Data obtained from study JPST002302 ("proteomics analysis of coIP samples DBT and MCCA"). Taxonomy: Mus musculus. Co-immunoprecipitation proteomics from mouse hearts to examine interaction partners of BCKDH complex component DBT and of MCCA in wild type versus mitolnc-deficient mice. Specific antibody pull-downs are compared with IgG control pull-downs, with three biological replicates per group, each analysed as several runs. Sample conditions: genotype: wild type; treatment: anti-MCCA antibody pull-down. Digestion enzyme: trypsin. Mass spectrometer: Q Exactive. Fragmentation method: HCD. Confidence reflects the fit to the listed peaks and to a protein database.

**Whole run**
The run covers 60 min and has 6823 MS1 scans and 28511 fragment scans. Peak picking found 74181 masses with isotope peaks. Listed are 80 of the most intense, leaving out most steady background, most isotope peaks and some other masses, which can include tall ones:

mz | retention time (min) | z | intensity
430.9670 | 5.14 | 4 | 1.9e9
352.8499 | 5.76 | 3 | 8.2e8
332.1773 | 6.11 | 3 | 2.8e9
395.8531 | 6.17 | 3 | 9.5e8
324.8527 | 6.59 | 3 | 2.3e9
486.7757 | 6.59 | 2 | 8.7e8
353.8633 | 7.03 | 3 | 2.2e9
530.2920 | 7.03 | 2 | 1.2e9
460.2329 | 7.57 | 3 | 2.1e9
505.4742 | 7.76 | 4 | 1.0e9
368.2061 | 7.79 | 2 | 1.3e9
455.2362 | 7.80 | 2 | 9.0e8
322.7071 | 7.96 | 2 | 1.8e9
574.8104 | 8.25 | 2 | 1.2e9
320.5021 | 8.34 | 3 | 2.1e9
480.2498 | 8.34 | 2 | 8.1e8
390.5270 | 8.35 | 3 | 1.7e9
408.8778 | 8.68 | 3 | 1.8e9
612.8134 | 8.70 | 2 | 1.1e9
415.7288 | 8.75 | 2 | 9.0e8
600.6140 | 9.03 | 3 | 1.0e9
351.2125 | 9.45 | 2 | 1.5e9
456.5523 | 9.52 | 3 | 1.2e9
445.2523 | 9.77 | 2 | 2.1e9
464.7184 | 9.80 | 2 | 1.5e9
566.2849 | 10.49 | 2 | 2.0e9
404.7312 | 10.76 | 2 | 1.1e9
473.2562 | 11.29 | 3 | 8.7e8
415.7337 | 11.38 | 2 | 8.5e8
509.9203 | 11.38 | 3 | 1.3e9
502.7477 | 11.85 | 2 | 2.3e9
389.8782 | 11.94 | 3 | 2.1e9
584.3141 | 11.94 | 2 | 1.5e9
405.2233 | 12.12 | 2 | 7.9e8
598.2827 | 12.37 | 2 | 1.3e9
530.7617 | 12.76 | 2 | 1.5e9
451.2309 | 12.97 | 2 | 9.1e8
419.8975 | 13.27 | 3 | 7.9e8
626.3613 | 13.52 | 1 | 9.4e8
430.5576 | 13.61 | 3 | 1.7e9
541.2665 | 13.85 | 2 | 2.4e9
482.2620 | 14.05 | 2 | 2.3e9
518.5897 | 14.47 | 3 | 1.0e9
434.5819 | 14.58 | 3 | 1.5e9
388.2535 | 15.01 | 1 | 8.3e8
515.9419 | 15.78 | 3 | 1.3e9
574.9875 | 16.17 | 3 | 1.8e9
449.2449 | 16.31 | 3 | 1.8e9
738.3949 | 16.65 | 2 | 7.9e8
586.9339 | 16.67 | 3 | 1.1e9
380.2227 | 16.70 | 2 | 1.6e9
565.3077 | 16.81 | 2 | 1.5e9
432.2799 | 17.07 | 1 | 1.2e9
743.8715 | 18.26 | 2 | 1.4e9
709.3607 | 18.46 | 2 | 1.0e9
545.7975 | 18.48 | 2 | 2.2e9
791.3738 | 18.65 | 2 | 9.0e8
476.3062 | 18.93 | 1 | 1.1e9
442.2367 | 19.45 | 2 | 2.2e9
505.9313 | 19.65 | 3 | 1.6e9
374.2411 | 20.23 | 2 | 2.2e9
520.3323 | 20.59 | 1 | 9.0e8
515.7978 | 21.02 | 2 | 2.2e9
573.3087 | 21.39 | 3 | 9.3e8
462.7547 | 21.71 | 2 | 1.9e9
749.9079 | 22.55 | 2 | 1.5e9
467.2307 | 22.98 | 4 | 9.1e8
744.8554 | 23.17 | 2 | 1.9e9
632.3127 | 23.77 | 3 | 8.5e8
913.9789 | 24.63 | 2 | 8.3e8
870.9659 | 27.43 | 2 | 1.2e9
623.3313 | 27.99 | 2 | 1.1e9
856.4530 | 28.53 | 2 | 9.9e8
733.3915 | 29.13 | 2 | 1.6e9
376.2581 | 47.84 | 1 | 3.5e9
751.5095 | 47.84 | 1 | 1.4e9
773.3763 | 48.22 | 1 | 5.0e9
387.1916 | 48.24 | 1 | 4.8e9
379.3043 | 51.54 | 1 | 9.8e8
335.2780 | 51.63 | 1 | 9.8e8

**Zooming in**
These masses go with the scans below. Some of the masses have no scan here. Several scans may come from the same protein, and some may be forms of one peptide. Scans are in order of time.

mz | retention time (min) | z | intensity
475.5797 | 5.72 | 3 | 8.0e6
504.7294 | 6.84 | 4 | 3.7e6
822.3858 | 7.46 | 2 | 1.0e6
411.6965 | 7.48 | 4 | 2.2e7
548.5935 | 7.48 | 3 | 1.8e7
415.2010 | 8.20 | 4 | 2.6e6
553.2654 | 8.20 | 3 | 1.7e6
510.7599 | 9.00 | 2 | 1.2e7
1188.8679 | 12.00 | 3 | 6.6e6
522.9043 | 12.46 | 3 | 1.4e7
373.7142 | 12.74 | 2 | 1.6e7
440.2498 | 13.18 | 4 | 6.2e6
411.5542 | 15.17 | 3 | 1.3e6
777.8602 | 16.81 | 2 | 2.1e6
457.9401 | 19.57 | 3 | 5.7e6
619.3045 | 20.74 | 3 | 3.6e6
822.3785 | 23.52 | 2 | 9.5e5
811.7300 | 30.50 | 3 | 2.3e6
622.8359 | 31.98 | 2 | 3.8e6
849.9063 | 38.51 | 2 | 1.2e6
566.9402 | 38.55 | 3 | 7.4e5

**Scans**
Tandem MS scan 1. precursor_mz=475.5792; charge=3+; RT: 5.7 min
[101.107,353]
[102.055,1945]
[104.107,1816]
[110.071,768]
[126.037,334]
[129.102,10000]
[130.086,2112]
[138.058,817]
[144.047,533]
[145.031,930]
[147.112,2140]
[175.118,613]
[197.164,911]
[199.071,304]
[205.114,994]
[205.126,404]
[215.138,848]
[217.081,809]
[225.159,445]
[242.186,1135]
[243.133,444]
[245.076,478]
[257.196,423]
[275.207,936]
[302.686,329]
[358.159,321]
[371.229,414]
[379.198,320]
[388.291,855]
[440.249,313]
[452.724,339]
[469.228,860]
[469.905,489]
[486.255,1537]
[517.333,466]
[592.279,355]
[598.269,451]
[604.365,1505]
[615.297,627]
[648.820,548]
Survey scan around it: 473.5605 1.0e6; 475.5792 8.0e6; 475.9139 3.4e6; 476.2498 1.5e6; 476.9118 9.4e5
Proposed peptides: {"KKLELELEELK with an iron(III) ion in place of three protons (+52.911 Da); the site is not settled": "30%", "KLQAQM[+15.9949]KDYQR": "5%"}
Another sequence also explains some of the peaks.
From: Myosin-14 (Myh14, Q6URW6), if the peptide is right
Ion assignments (top candidate): 101.107 = a1, 102.055 = immonium E, 129.102 = b2 2+, 130.086 = y1-NH3, 147.112 = y1, 215.138 = int(LE-CO), 242.186 = y2-H2O, 243.133 = int(LE), 257.196 = b2, 371.229 = b6 2+, 469.905 = p-NH3 3+, 648.820 = y10 2+

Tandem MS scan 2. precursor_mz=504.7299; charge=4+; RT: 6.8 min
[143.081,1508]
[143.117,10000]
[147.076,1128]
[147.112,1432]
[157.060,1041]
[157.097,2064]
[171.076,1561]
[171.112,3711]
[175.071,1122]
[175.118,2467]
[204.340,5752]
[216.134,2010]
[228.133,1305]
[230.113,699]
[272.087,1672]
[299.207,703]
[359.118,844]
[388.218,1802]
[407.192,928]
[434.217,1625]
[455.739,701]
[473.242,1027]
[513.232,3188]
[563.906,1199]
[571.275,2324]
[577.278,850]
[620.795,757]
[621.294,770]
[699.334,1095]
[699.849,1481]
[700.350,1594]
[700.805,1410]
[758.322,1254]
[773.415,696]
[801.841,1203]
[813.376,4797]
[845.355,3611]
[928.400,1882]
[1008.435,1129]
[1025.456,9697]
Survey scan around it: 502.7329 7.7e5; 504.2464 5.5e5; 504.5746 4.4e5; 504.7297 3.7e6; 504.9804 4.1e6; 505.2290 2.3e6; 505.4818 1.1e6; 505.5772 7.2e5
Proposed peptides: none found

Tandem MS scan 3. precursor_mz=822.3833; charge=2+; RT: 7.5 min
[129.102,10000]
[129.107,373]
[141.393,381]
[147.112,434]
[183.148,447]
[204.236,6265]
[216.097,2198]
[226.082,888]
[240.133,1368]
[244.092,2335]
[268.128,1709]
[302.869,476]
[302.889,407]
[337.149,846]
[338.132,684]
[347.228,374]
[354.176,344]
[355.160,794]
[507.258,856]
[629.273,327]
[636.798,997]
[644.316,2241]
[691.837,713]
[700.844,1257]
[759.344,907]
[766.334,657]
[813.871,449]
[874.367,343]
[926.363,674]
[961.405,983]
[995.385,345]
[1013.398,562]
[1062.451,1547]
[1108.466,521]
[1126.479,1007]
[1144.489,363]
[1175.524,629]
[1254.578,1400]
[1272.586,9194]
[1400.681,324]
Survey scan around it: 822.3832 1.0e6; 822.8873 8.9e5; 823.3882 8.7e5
Proposed peptides: {"NEKPLTSDDHC[+57.0215]SLK": "99%"}
From: Myomesin-1 (Myom1, Q62234)
Ion assignments: 129.102 = y1-H2O, 147.112 = y1, 216.097 = a2, 226.082 = b2-H2O, 244.092 = b2, 347.228 = y3, 354.176 = b3-H2O, 355.160 = b3-NH3, 507.258 = y4, 629.273 = int(PLTSDD), 636.798 = y11 2+, 644.316 = y5, 691.837 = y12-H2O 2+, 700.844 = y12 2+, 759.344 = y6, 813.871 = p-NH3 2+, 874.367 = y7, 961.405 = y8, 1062.451 = y9, 1175.524 = y10, 1254.578 = y11-H2O, 1272.586 = y11, 1400.681 = y12

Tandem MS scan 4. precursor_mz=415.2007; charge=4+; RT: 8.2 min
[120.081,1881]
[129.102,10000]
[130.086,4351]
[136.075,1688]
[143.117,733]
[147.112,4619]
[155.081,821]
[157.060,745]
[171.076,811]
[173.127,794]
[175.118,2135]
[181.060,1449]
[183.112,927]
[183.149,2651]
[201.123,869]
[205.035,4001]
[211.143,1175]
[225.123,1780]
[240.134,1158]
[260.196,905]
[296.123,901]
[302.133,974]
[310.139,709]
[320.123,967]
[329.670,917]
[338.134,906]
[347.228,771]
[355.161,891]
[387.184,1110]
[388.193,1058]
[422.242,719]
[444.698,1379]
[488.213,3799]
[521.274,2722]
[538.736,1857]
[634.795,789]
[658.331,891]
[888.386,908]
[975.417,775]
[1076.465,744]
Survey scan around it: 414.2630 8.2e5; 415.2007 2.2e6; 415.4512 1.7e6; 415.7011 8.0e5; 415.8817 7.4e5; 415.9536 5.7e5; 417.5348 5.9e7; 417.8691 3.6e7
Relative to scan 3, the neutral mass is about 14.02 Da heavier. Recurring here: that scan's y1 and y3. Moved by the same mass: that scan's y4 to 521.274, y5 to 658.331, y7 to 888.386, y8 to 975.417, y9 to 1076.465.
Proposed peptides: {"NEKPLTSDDHC[+71.0371]SLK": "90%"}
From: Myomesin-1 (Myom1, Q62234)
Ion assignments: 129.102 = y1-H2O, 130.086 = y1-NH3, 147.112 = y1, 173.127 = int(SL-CO), 183.112 = int(SL-H2O), 183.149 = int(PL-CO), 201.123 = int(SL), 211.143 = int(PL), 260.196 = y2, 329.670 = y5 2+, 347.228 = y3, 355.161 = b3-NH3, 387.184 = y6 2+, 444.698 = y7 2+, 488.213 = y8 2+, 521.274 = y4, 538.736 = y9 2+, 634.795 = y11-H2O 2+, 658.331 = y5, 888.386 = y7, 975.417 = y8, 1076.465 = y9

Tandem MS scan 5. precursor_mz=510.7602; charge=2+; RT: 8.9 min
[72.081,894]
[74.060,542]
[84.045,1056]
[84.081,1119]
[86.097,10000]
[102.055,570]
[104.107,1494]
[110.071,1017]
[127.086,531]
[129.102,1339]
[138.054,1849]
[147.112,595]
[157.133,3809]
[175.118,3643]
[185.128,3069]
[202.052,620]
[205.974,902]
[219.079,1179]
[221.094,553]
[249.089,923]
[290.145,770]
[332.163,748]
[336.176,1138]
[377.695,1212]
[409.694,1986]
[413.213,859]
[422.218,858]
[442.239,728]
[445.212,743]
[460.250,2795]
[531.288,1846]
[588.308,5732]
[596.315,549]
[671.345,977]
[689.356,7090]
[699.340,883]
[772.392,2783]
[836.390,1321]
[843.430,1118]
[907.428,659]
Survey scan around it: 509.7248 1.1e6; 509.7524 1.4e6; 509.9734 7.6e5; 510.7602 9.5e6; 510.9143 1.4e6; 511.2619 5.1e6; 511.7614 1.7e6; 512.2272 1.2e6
Proposed peptides: {"LAM[+15.9949]TGAGIDR": "99%"}
From: Carnitine O-palmitoyltransferase 1, muscle isoform (Cpt1b, Q924X2) (or a close relative)
Ion assignments: 74.060 = immonium T, 86.097 = immonium L/I, 157.133 = a2, 175.118 = y1, 185.128 = b2, 219.079 = int(AM[+15.9949]), 221.094 = int(M[+15.9949]T-CO), 249.089 = int(M[+15.9949]T), 290.145 = y2, 332.163 = b3, 336.176 = y7-H2O 2+, 409.694 = y8-H2O 2+, 442.239 = y4-H2O, 445.212 = y9-H2O 2+, 460.250 = y4, 531.288 = y5, 588.308 = y6, 671.345 = y7-H2O, 689.356 = y7, 772.392 = y8-CH4SO, 836.390 = y8, 843.430 = y9-CH4SO, 907.428 = y9

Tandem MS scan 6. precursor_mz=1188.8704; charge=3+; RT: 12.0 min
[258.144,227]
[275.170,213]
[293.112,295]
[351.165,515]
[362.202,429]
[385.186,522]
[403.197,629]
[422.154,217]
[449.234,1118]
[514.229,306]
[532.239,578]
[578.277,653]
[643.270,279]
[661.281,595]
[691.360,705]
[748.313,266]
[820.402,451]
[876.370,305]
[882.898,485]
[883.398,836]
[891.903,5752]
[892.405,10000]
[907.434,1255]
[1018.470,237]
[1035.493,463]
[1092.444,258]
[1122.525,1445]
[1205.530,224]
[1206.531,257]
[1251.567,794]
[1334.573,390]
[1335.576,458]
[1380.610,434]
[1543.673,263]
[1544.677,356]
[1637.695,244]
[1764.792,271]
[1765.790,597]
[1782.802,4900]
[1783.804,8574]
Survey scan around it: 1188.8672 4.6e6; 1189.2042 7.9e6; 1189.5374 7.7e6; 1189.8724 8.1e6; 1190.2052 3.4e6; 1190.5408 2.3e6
Proposed peptides: unassigned

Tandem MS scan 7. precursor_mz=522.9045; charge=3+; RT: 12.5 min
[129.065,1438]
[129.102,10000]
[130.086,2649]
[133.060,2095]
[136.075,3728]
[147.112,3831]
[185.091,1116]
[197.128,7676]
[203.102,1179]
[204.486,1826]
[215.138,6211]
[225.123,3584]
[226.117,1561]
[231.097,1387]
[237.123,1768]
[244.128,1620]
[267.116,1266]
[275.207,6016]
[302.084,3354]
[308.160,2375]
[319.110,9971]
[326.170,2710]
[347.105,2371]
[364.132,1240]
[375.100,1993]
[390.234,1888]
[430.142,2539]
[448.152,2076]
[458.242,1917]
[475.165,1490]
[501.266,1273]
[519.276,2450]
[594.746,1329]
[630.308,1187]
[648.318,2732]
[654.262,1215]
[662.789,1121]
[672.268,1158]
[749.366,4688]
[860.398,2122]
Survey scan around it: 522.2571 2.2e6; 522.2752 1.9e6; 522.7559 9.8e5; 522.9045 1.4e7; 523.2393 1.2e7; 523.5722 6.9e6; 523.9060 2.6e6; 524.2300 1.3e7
Proposed peptides: unknown

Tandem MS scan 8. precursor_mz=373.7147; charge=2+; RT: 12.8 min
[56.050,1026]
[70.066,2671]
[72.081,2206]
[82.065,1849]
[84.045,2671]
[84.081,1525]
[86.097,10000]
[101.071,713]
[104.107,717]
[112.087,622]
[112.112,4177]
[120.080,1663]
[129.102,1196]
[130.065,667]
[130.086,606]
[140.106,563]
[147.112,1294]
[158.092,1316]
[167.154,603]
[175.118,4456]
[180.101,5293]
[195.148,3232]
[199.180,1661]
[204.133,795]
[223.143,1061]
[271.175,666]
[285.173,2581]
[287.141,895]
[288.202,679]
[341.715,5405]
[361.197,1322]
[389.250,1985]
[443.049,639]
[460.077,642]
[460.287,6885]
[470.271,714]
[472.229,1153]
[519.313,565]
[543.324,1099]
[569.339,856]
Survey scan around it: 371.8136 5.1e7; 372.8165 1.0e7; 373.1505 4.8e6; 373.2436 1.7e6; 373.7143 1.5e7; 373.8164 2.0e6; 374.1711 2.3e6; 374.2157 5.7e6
Proposed peptides: {"[+26.0157]-LM[+15.9949]GAGKK": "65%", "DIGAGKGK with an M+1 precursor": "20%"}
Another sequence also explains some of the peaks.
From: Small acidic protein (Smap, Q9R0P4), if the peptide is right
Ion assignments (top candidate): 84.081 = immonium K-NH3, 86.097 = immonium L/I, 112.112 = a1, 129.102 = y1-H2O, 130.086 = y1-NH3, 140.106 = b1, 147.112 = y1, 223.143 = b2-CH4SO, 287.141 = b2, 341.715 = p-CH4SO 2+, 460.287 = y5, 543.324 = y6-CH4SO

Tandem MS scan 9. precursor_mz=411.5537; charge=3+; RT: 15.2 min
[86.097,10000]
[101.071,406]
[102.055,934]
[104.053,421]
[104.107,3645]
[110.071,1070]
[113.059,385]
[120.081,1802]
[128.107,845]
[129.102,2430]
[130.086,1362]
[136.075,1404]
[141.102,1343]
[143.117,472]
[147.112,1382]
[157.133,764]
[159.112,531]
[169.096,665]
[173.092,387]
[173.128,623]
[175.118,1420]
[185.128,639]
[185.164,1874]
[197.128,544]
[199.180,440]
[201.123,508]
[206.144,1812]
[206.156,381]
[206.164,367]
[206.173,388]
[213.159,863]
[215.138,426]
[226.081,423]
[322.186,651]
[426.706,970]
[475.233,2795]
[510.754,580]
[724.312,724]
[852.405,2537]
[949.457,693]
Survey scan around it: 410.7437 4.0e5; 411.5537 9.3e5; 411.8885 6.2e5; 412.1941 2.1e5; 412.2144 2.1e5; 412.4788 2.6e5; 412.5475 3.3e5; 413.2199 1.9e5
Proposed peptides: unidentified

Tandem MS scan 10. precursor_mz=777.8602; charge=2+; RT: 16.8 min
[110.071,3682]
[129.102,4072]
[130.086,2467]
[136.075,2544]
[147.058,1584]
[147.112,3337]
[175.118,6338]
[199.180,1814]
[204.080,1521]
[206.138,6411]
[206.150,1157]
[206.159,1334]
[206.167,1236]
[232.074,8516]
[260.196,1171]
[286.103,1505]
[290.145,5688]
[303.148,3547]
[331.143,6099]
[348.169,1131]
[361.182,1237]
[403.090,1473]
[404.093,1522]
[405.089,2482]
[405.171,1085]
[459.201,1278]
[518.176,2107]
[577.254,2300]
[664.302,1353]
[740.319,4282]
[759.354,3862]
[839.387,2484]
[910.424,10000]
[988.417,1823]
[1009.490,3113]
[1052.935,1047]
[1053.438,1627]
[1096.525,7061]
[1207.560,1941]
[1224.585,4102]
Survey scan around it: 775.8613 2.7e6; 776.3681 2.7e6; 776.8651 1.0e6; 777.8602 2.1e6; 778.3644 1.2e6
Proposed peptides: {"[+43.0058]-MGVQSVAVYSEADR": "85%"}
From: Methylcrotonoyl-CoA carboxylase subunit alpha, mitochondrial (Mccc1, Q99MR8)
Ion assignments: 136.075 = immonium Y, 147.058 = a1, 175.118 = y1, 204.080 = a2, 232.074 = b2, 290.145 = y2, 303.148 = a3, 331.143 = b3, 361.182 = y3, 459.201 = b4, 577.254 = y5, 740.319 = y6, 839.387 = y7, 910.424 = y8, 1009.490 = y9, 1096.525 = y10, 1207.560 = y11-NH3, 1224.585 = y11

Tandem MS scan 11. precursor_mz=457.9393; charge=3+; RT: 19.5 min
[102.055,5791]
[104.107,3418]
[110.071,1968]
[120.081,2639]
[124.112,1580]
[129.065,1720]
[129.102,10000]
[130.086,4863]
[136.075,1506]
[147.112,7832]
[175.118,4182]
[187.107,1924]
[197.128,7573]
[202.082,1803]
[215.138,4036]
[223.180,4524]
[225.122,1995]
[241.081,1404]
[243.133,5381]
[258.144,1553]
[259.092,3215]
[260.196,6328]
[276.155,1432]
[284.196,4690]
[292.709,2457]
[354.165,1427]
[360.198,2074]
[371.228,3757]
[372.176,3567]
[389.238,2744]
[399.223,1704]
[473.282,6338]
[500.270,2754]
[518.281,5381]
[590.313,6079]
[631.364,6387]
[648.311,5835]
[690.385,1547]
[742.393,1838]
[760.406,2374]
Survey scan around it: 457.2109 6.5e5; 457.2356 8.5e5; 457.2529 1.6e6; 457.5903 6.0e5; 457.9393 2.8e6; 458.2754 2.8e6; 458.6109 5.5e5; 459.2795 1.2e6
Proposed peptides: {"KKLELELEELK": "99%"}
From: Myosin-14 (Myh14, Q6URW6)
Ion assignments: 102.055 = immonium E, 129.102 = b2 2+, 130.086 = y1-NH3, 147.112 = y1, 260.196 = y2, 354.165 = int(ELE-H2O), 371.228 = b6 2+, 372.176 = int(ELE), 389.238 = y3, 500.270 = y4-H2O, 518.281 = y4, 631.364 = y5, 742.393 = y6-H2O, 760.406 = y6

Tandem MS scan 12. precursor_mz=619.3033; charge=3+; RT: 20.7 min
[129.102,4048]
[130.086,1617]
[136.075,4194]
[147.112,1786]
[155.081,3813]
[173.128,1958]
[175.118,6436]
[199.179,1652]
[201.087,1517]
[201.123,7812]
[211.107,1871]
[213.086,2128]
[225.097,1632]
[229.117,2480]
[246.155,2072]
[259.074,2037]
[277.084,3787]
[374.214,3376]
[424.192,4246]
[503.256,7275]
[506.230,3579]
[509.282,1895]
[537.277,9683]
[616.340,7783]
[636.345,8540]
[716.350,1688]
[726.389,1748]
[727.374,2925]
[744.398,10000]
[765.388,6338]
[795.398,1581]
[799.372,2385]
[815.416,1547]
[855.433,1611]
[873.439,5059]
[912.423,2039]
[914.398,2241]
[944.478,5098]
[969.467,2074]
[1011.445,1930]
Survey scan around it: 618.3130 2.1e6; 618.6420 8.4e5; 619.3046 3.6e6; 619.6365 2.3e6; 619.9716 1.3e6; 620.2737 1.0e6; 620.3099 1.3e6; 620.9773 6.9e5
Proposed peptides: {"HSQALVEM[+15.9949]AEQLEQAR": "99%"}
From: Myosin-14 (Myh14, Q6URW6)
Ion assignments: 175.118 = y1, 201.087 = int(AE), 201.123 = int(VE-CO), 211.107 = int(VE-H2O), 225.097 = b2, 229.117 = int(VE), 246.155 = y2, 259.074 = int(EM[+15.9949]-H2O), 277.084 = int(EM[+15.9949]), 374.214 = y3, 424.192 = b4, 503.256 = y4, 509.282 = a5, 537.277 = b5, 616.340 = y5, 636.345 = b6, 726.389 = y6-H2O, 727.374 = y6-NH3, 744.398 = y6, 765.388 = b7, 855.433 = y7-H2O, 873.439 = y7, 912.423 = b8, 944.478 = y8

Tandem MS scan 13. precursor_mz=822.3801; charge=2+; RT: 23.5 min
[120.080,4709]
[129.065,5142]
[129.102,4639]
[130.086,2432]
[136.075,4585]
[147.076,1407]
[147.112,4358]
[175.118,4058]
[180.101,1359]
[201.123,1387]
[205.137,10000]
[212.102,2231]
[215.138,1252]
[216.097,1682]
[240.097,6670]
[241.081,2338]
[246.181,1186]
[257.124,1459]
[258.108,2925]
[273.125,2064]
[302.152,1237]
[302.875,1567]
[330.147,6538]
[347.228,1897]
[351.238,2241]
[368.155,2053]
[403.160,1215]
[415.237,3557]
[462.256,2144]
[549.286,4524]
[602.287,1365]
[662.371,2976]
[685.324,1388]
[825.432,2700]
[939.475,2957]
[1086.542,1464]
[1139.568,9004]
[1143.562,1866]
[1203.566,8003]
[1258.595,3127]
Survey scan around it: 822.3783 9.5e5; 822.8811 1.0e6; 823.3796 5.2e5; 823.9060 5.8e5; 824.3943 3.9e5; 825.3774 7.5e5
Proposed peptides: {"EQQN[+0.9840]GFNYLSDTVK": "90%"}
From: Dystrophin (Dmd, P11531)
Ion assignments: 120.080 = immonium F, 129.102 = y1-H2O, 130.086 = y1-NH3, 136.075 = immonium Y, 147.112 = y1, 201.123 = int(LS), 240.097 = b2-H2O, 241.081 = b2-NH3, 246.181 = y2, 257.124 = int(QQ), 258.108 = b2, 347.228 = y3, 368.155 = b3-H2O, 462.256 = y4, 549.286 = y5, 662.371 = y6, 825.432 = y7, 939.475 = y8, 1086.542 = y9, 1143.562 = y10, 1258.595 = y11

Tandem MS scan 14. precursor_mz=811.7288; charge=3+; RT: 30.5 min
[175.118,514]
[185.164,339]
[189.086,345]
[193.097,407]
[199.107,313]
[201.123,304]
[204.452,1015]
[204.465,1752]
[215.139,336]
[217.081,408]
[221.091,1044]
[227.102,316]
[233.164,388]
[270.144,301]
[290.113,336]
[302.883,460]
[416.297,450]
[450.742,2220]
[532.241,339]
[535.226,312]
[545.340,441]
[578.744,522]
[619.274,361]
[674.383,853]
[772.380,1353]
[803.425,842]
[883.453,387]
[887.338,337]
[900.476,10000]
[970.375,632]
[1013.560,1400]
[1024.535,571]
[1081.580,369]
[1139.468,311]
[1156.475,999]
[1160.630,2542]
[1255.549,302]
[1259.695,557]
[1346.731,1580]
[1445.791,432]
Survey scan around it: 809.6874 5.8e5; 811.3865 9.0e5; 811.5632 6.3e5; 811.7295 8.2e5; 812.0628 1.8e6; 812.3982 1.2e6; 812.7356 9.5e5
Proposed peptides: {"YGSETSDFTVSVFIPEEELRK": "99%"}
From: Myomesin-1 (Myom1, Q62234)
Ion assignments: 189.086 = int(TS), 193.097 = a2, 199.107 = int(PE-CO), 201.123 = int(TV), 217.081 = int(SE), 221.091 = b2, 227.102 = int(PE), 290.113 = b3-H2O, 416.297 = y3, 450.742 = y7 2+, 545.340 = y4, 674.383 = y5, 803.425 = y6, 883.453 = y7-NH3, 887.338 = b8, 900.476 = y7, 970.375 = b9-H2O, 1013.560 = y8, 1156.475 = b11-H2O, 1160.630 = y9, 1255.549 = b12-H2O, 1259.695 = y10, 1346.731 = y11, 1445.791 = y12

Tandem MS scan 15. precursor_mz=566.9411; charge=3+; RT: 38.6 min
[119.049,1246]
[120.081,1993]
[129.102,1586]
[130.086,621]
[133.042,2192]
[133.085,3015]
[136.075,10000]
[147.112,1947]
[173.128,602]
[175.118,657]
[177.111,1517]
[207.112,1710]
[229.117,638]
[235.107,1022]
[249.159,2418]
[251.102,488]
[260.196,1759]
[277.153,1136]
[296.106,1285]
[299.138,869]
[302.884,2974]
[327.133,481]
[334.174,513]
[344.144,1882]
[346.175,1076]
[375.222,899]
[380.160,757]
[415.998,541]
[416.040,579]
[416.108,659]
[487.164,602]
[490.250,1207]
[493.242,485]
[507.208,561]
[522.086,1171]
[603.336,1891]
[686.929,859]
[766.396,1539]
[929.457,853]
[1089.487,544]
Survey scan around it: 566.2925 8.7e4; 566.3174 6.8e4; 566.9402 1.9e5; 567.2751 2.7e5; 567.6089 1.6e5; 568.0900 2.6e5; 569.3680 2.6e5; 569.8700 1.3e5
Proposed peptides: {"LYSFVC[+57.0215]YYLDDLK": "99%"}
From: Myomesin-1 (Myom1, Q62234)
Ion assignments: 120.081 = immonium F, 129.102 = y1-H2O, 130.086 = y1-NH3, 133.042 = immonium C(cam), 136.075 = immonium Y, 147.112 = y1, 207.112 = int(SF-CO), 229.117 = int(LD), 235.107 = int(SF), 249.159 = a2, 251.102 = int(YS), 260.196 = y2, 277.153 = b2, 299.138 = int(YY-CO), 327.133 = int(YY), 334.174 = int(SFV), 344.144 = int(LDD), 346.175 = b3-H2O, 375.222 = y3, 487.164 = int(C[+57.0215]YY), 490.250 = y4, 493.242 = b4-H2O, 507.208 = int(YLDD), 603.336 = y5, 766.396 = y6, 929.457 = y7, 1089.487 = y8

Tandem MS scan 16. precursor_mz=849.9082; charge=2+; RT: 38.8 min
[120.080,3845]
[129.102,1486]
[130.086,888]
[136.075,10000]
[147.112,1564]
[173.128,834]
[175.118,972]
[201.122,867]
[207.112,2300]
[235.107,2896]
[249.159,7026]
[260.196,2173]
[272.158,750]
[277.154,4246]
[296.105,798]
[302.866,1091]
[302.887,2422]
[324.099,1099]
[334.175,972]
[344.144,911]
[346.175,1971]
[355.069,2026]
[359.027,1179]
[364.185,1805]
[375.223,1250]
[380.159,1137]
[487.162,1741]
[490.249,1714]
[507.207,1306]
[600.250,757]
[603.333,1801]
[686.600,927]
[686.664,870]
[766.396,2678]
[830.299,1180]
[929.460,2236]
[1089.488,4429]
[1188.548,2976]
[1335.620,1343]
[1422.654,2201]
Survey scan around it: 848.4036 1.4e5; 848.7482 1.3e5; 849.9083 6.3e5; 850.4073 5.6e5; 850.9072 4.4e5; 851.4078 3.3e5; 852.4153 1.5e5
The same neutral mass as scan 15, in a different charge state and at about the same time. The peaks in common include that scan's y1, y2, y3, y4, y5, y6, y7 and y8.
Proposed peptides: {"LYSFVC[+57.0215]YYLDDLK": "99%"}
From: Myomesin-1 (Myom1, Q62234)
Ion assignments: 120.080 = immonium F, 129.102 = y1-H2O, 130.086 = y1-NH3, 136.075 = immonium Y, 147.112 = y1, 207.112 = int(SF-CO), 235.107 = int(SF), 249.159 = a2, 260.196 = y2, 277.154 = b2, 296.105 = int(C[+57.0215]Y-CO), 324.099 = int(C[+57.0215]Y), 334.175 = int(SFV), 344.144 = int(LDD), 346.175 = b3-H2O, 364.185 = b3, 375.223 = y3, 487.162 = int(C[+57.0215]YY), 490.249 = y4, 507.207 = int(YLDD), 600.250 = int(C[+57.0215]YYL), 603.333 = y5, 766.396 = y6, 929.460 = y7, 1089.488 = y8, 1188.548 = y9, 1335.620 = y10, 1422.654 = y11

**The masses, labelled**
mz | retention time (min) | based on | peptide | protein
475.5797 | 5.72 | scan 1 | KKLELELEELK with an iron(III) ion in place of three protons (+52.911 Da) (unlocalised) (only a guess) | Myh14, if the peptide is right
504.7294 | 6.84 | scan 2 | not assigned | -
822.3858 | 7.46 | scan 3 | NEKPLTSDDHC[+57.0215]SLK | Myom1
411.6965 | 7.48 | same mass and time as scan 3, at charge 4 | NEKPLTSDDHC[+57.0215]SLK | Myom1
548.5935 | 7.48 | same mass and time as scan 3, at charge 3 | NEKPLTSDDHC[+57.0215]SLK | Myom1
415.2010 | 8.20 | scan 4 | NEKPLTSDDHC[+71.0371]SLK | Myom1
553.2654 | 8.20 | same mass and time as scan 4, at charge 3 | NEKPLTSDDHC[+71.0371]SLK | Myom1
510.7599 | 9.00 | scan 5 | LAM[+15.9949]TGAGIDR | Cpt1b (or a close relative)
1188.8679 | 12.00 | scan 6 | not assigned | -
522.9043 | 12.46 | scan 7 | not assigned | -
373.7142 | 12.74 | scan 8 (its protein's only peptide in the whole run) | [+26.0157]-LM[+15.9949]GAGKK (uncertain) | Smap, if the peptide is right (rests on one peptide)
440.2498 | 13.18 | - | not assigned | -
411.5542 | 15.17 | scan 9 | not assigned | -
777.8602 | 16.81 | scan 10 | [+43.0058]-MGVQSVAVYSEADR | Mccc1
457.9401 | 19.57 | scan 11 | KKLELELEELK | Myh14
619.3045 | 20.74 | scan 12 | HSQALVEM[+15.9949]AEQLEQAR | Myh14
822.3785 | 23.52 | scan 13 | EQQN[+0.9840]GFNYLSDTVK | Dmd
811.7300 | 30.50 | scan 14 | YGSETSDFTVSVFIPEEELRK | Myom1
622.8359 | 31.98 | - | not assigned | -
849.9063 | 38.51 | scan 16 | LYSFVC[+57.0215]YYLDDLK | Myom1
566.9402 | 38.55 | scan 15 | LYSFVC[+57.0215]YYLDDLK | Myom1

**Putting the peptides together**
- Scans 3, 4, 14, 15 and 16: 3 peptides of Myomesin-1 (Myom1, Q62234). These scans cover residues 1459-1471, 1591-1604 and 1634-1654 of its 1667 residues.
- Scans 11 and 12: 2 peptides of Myosin-14 (Myh14, Q6URW6). These scans cover residues 1222-1237 and 1641-1651 of its 2000 residues. Scan 1 may belong here too.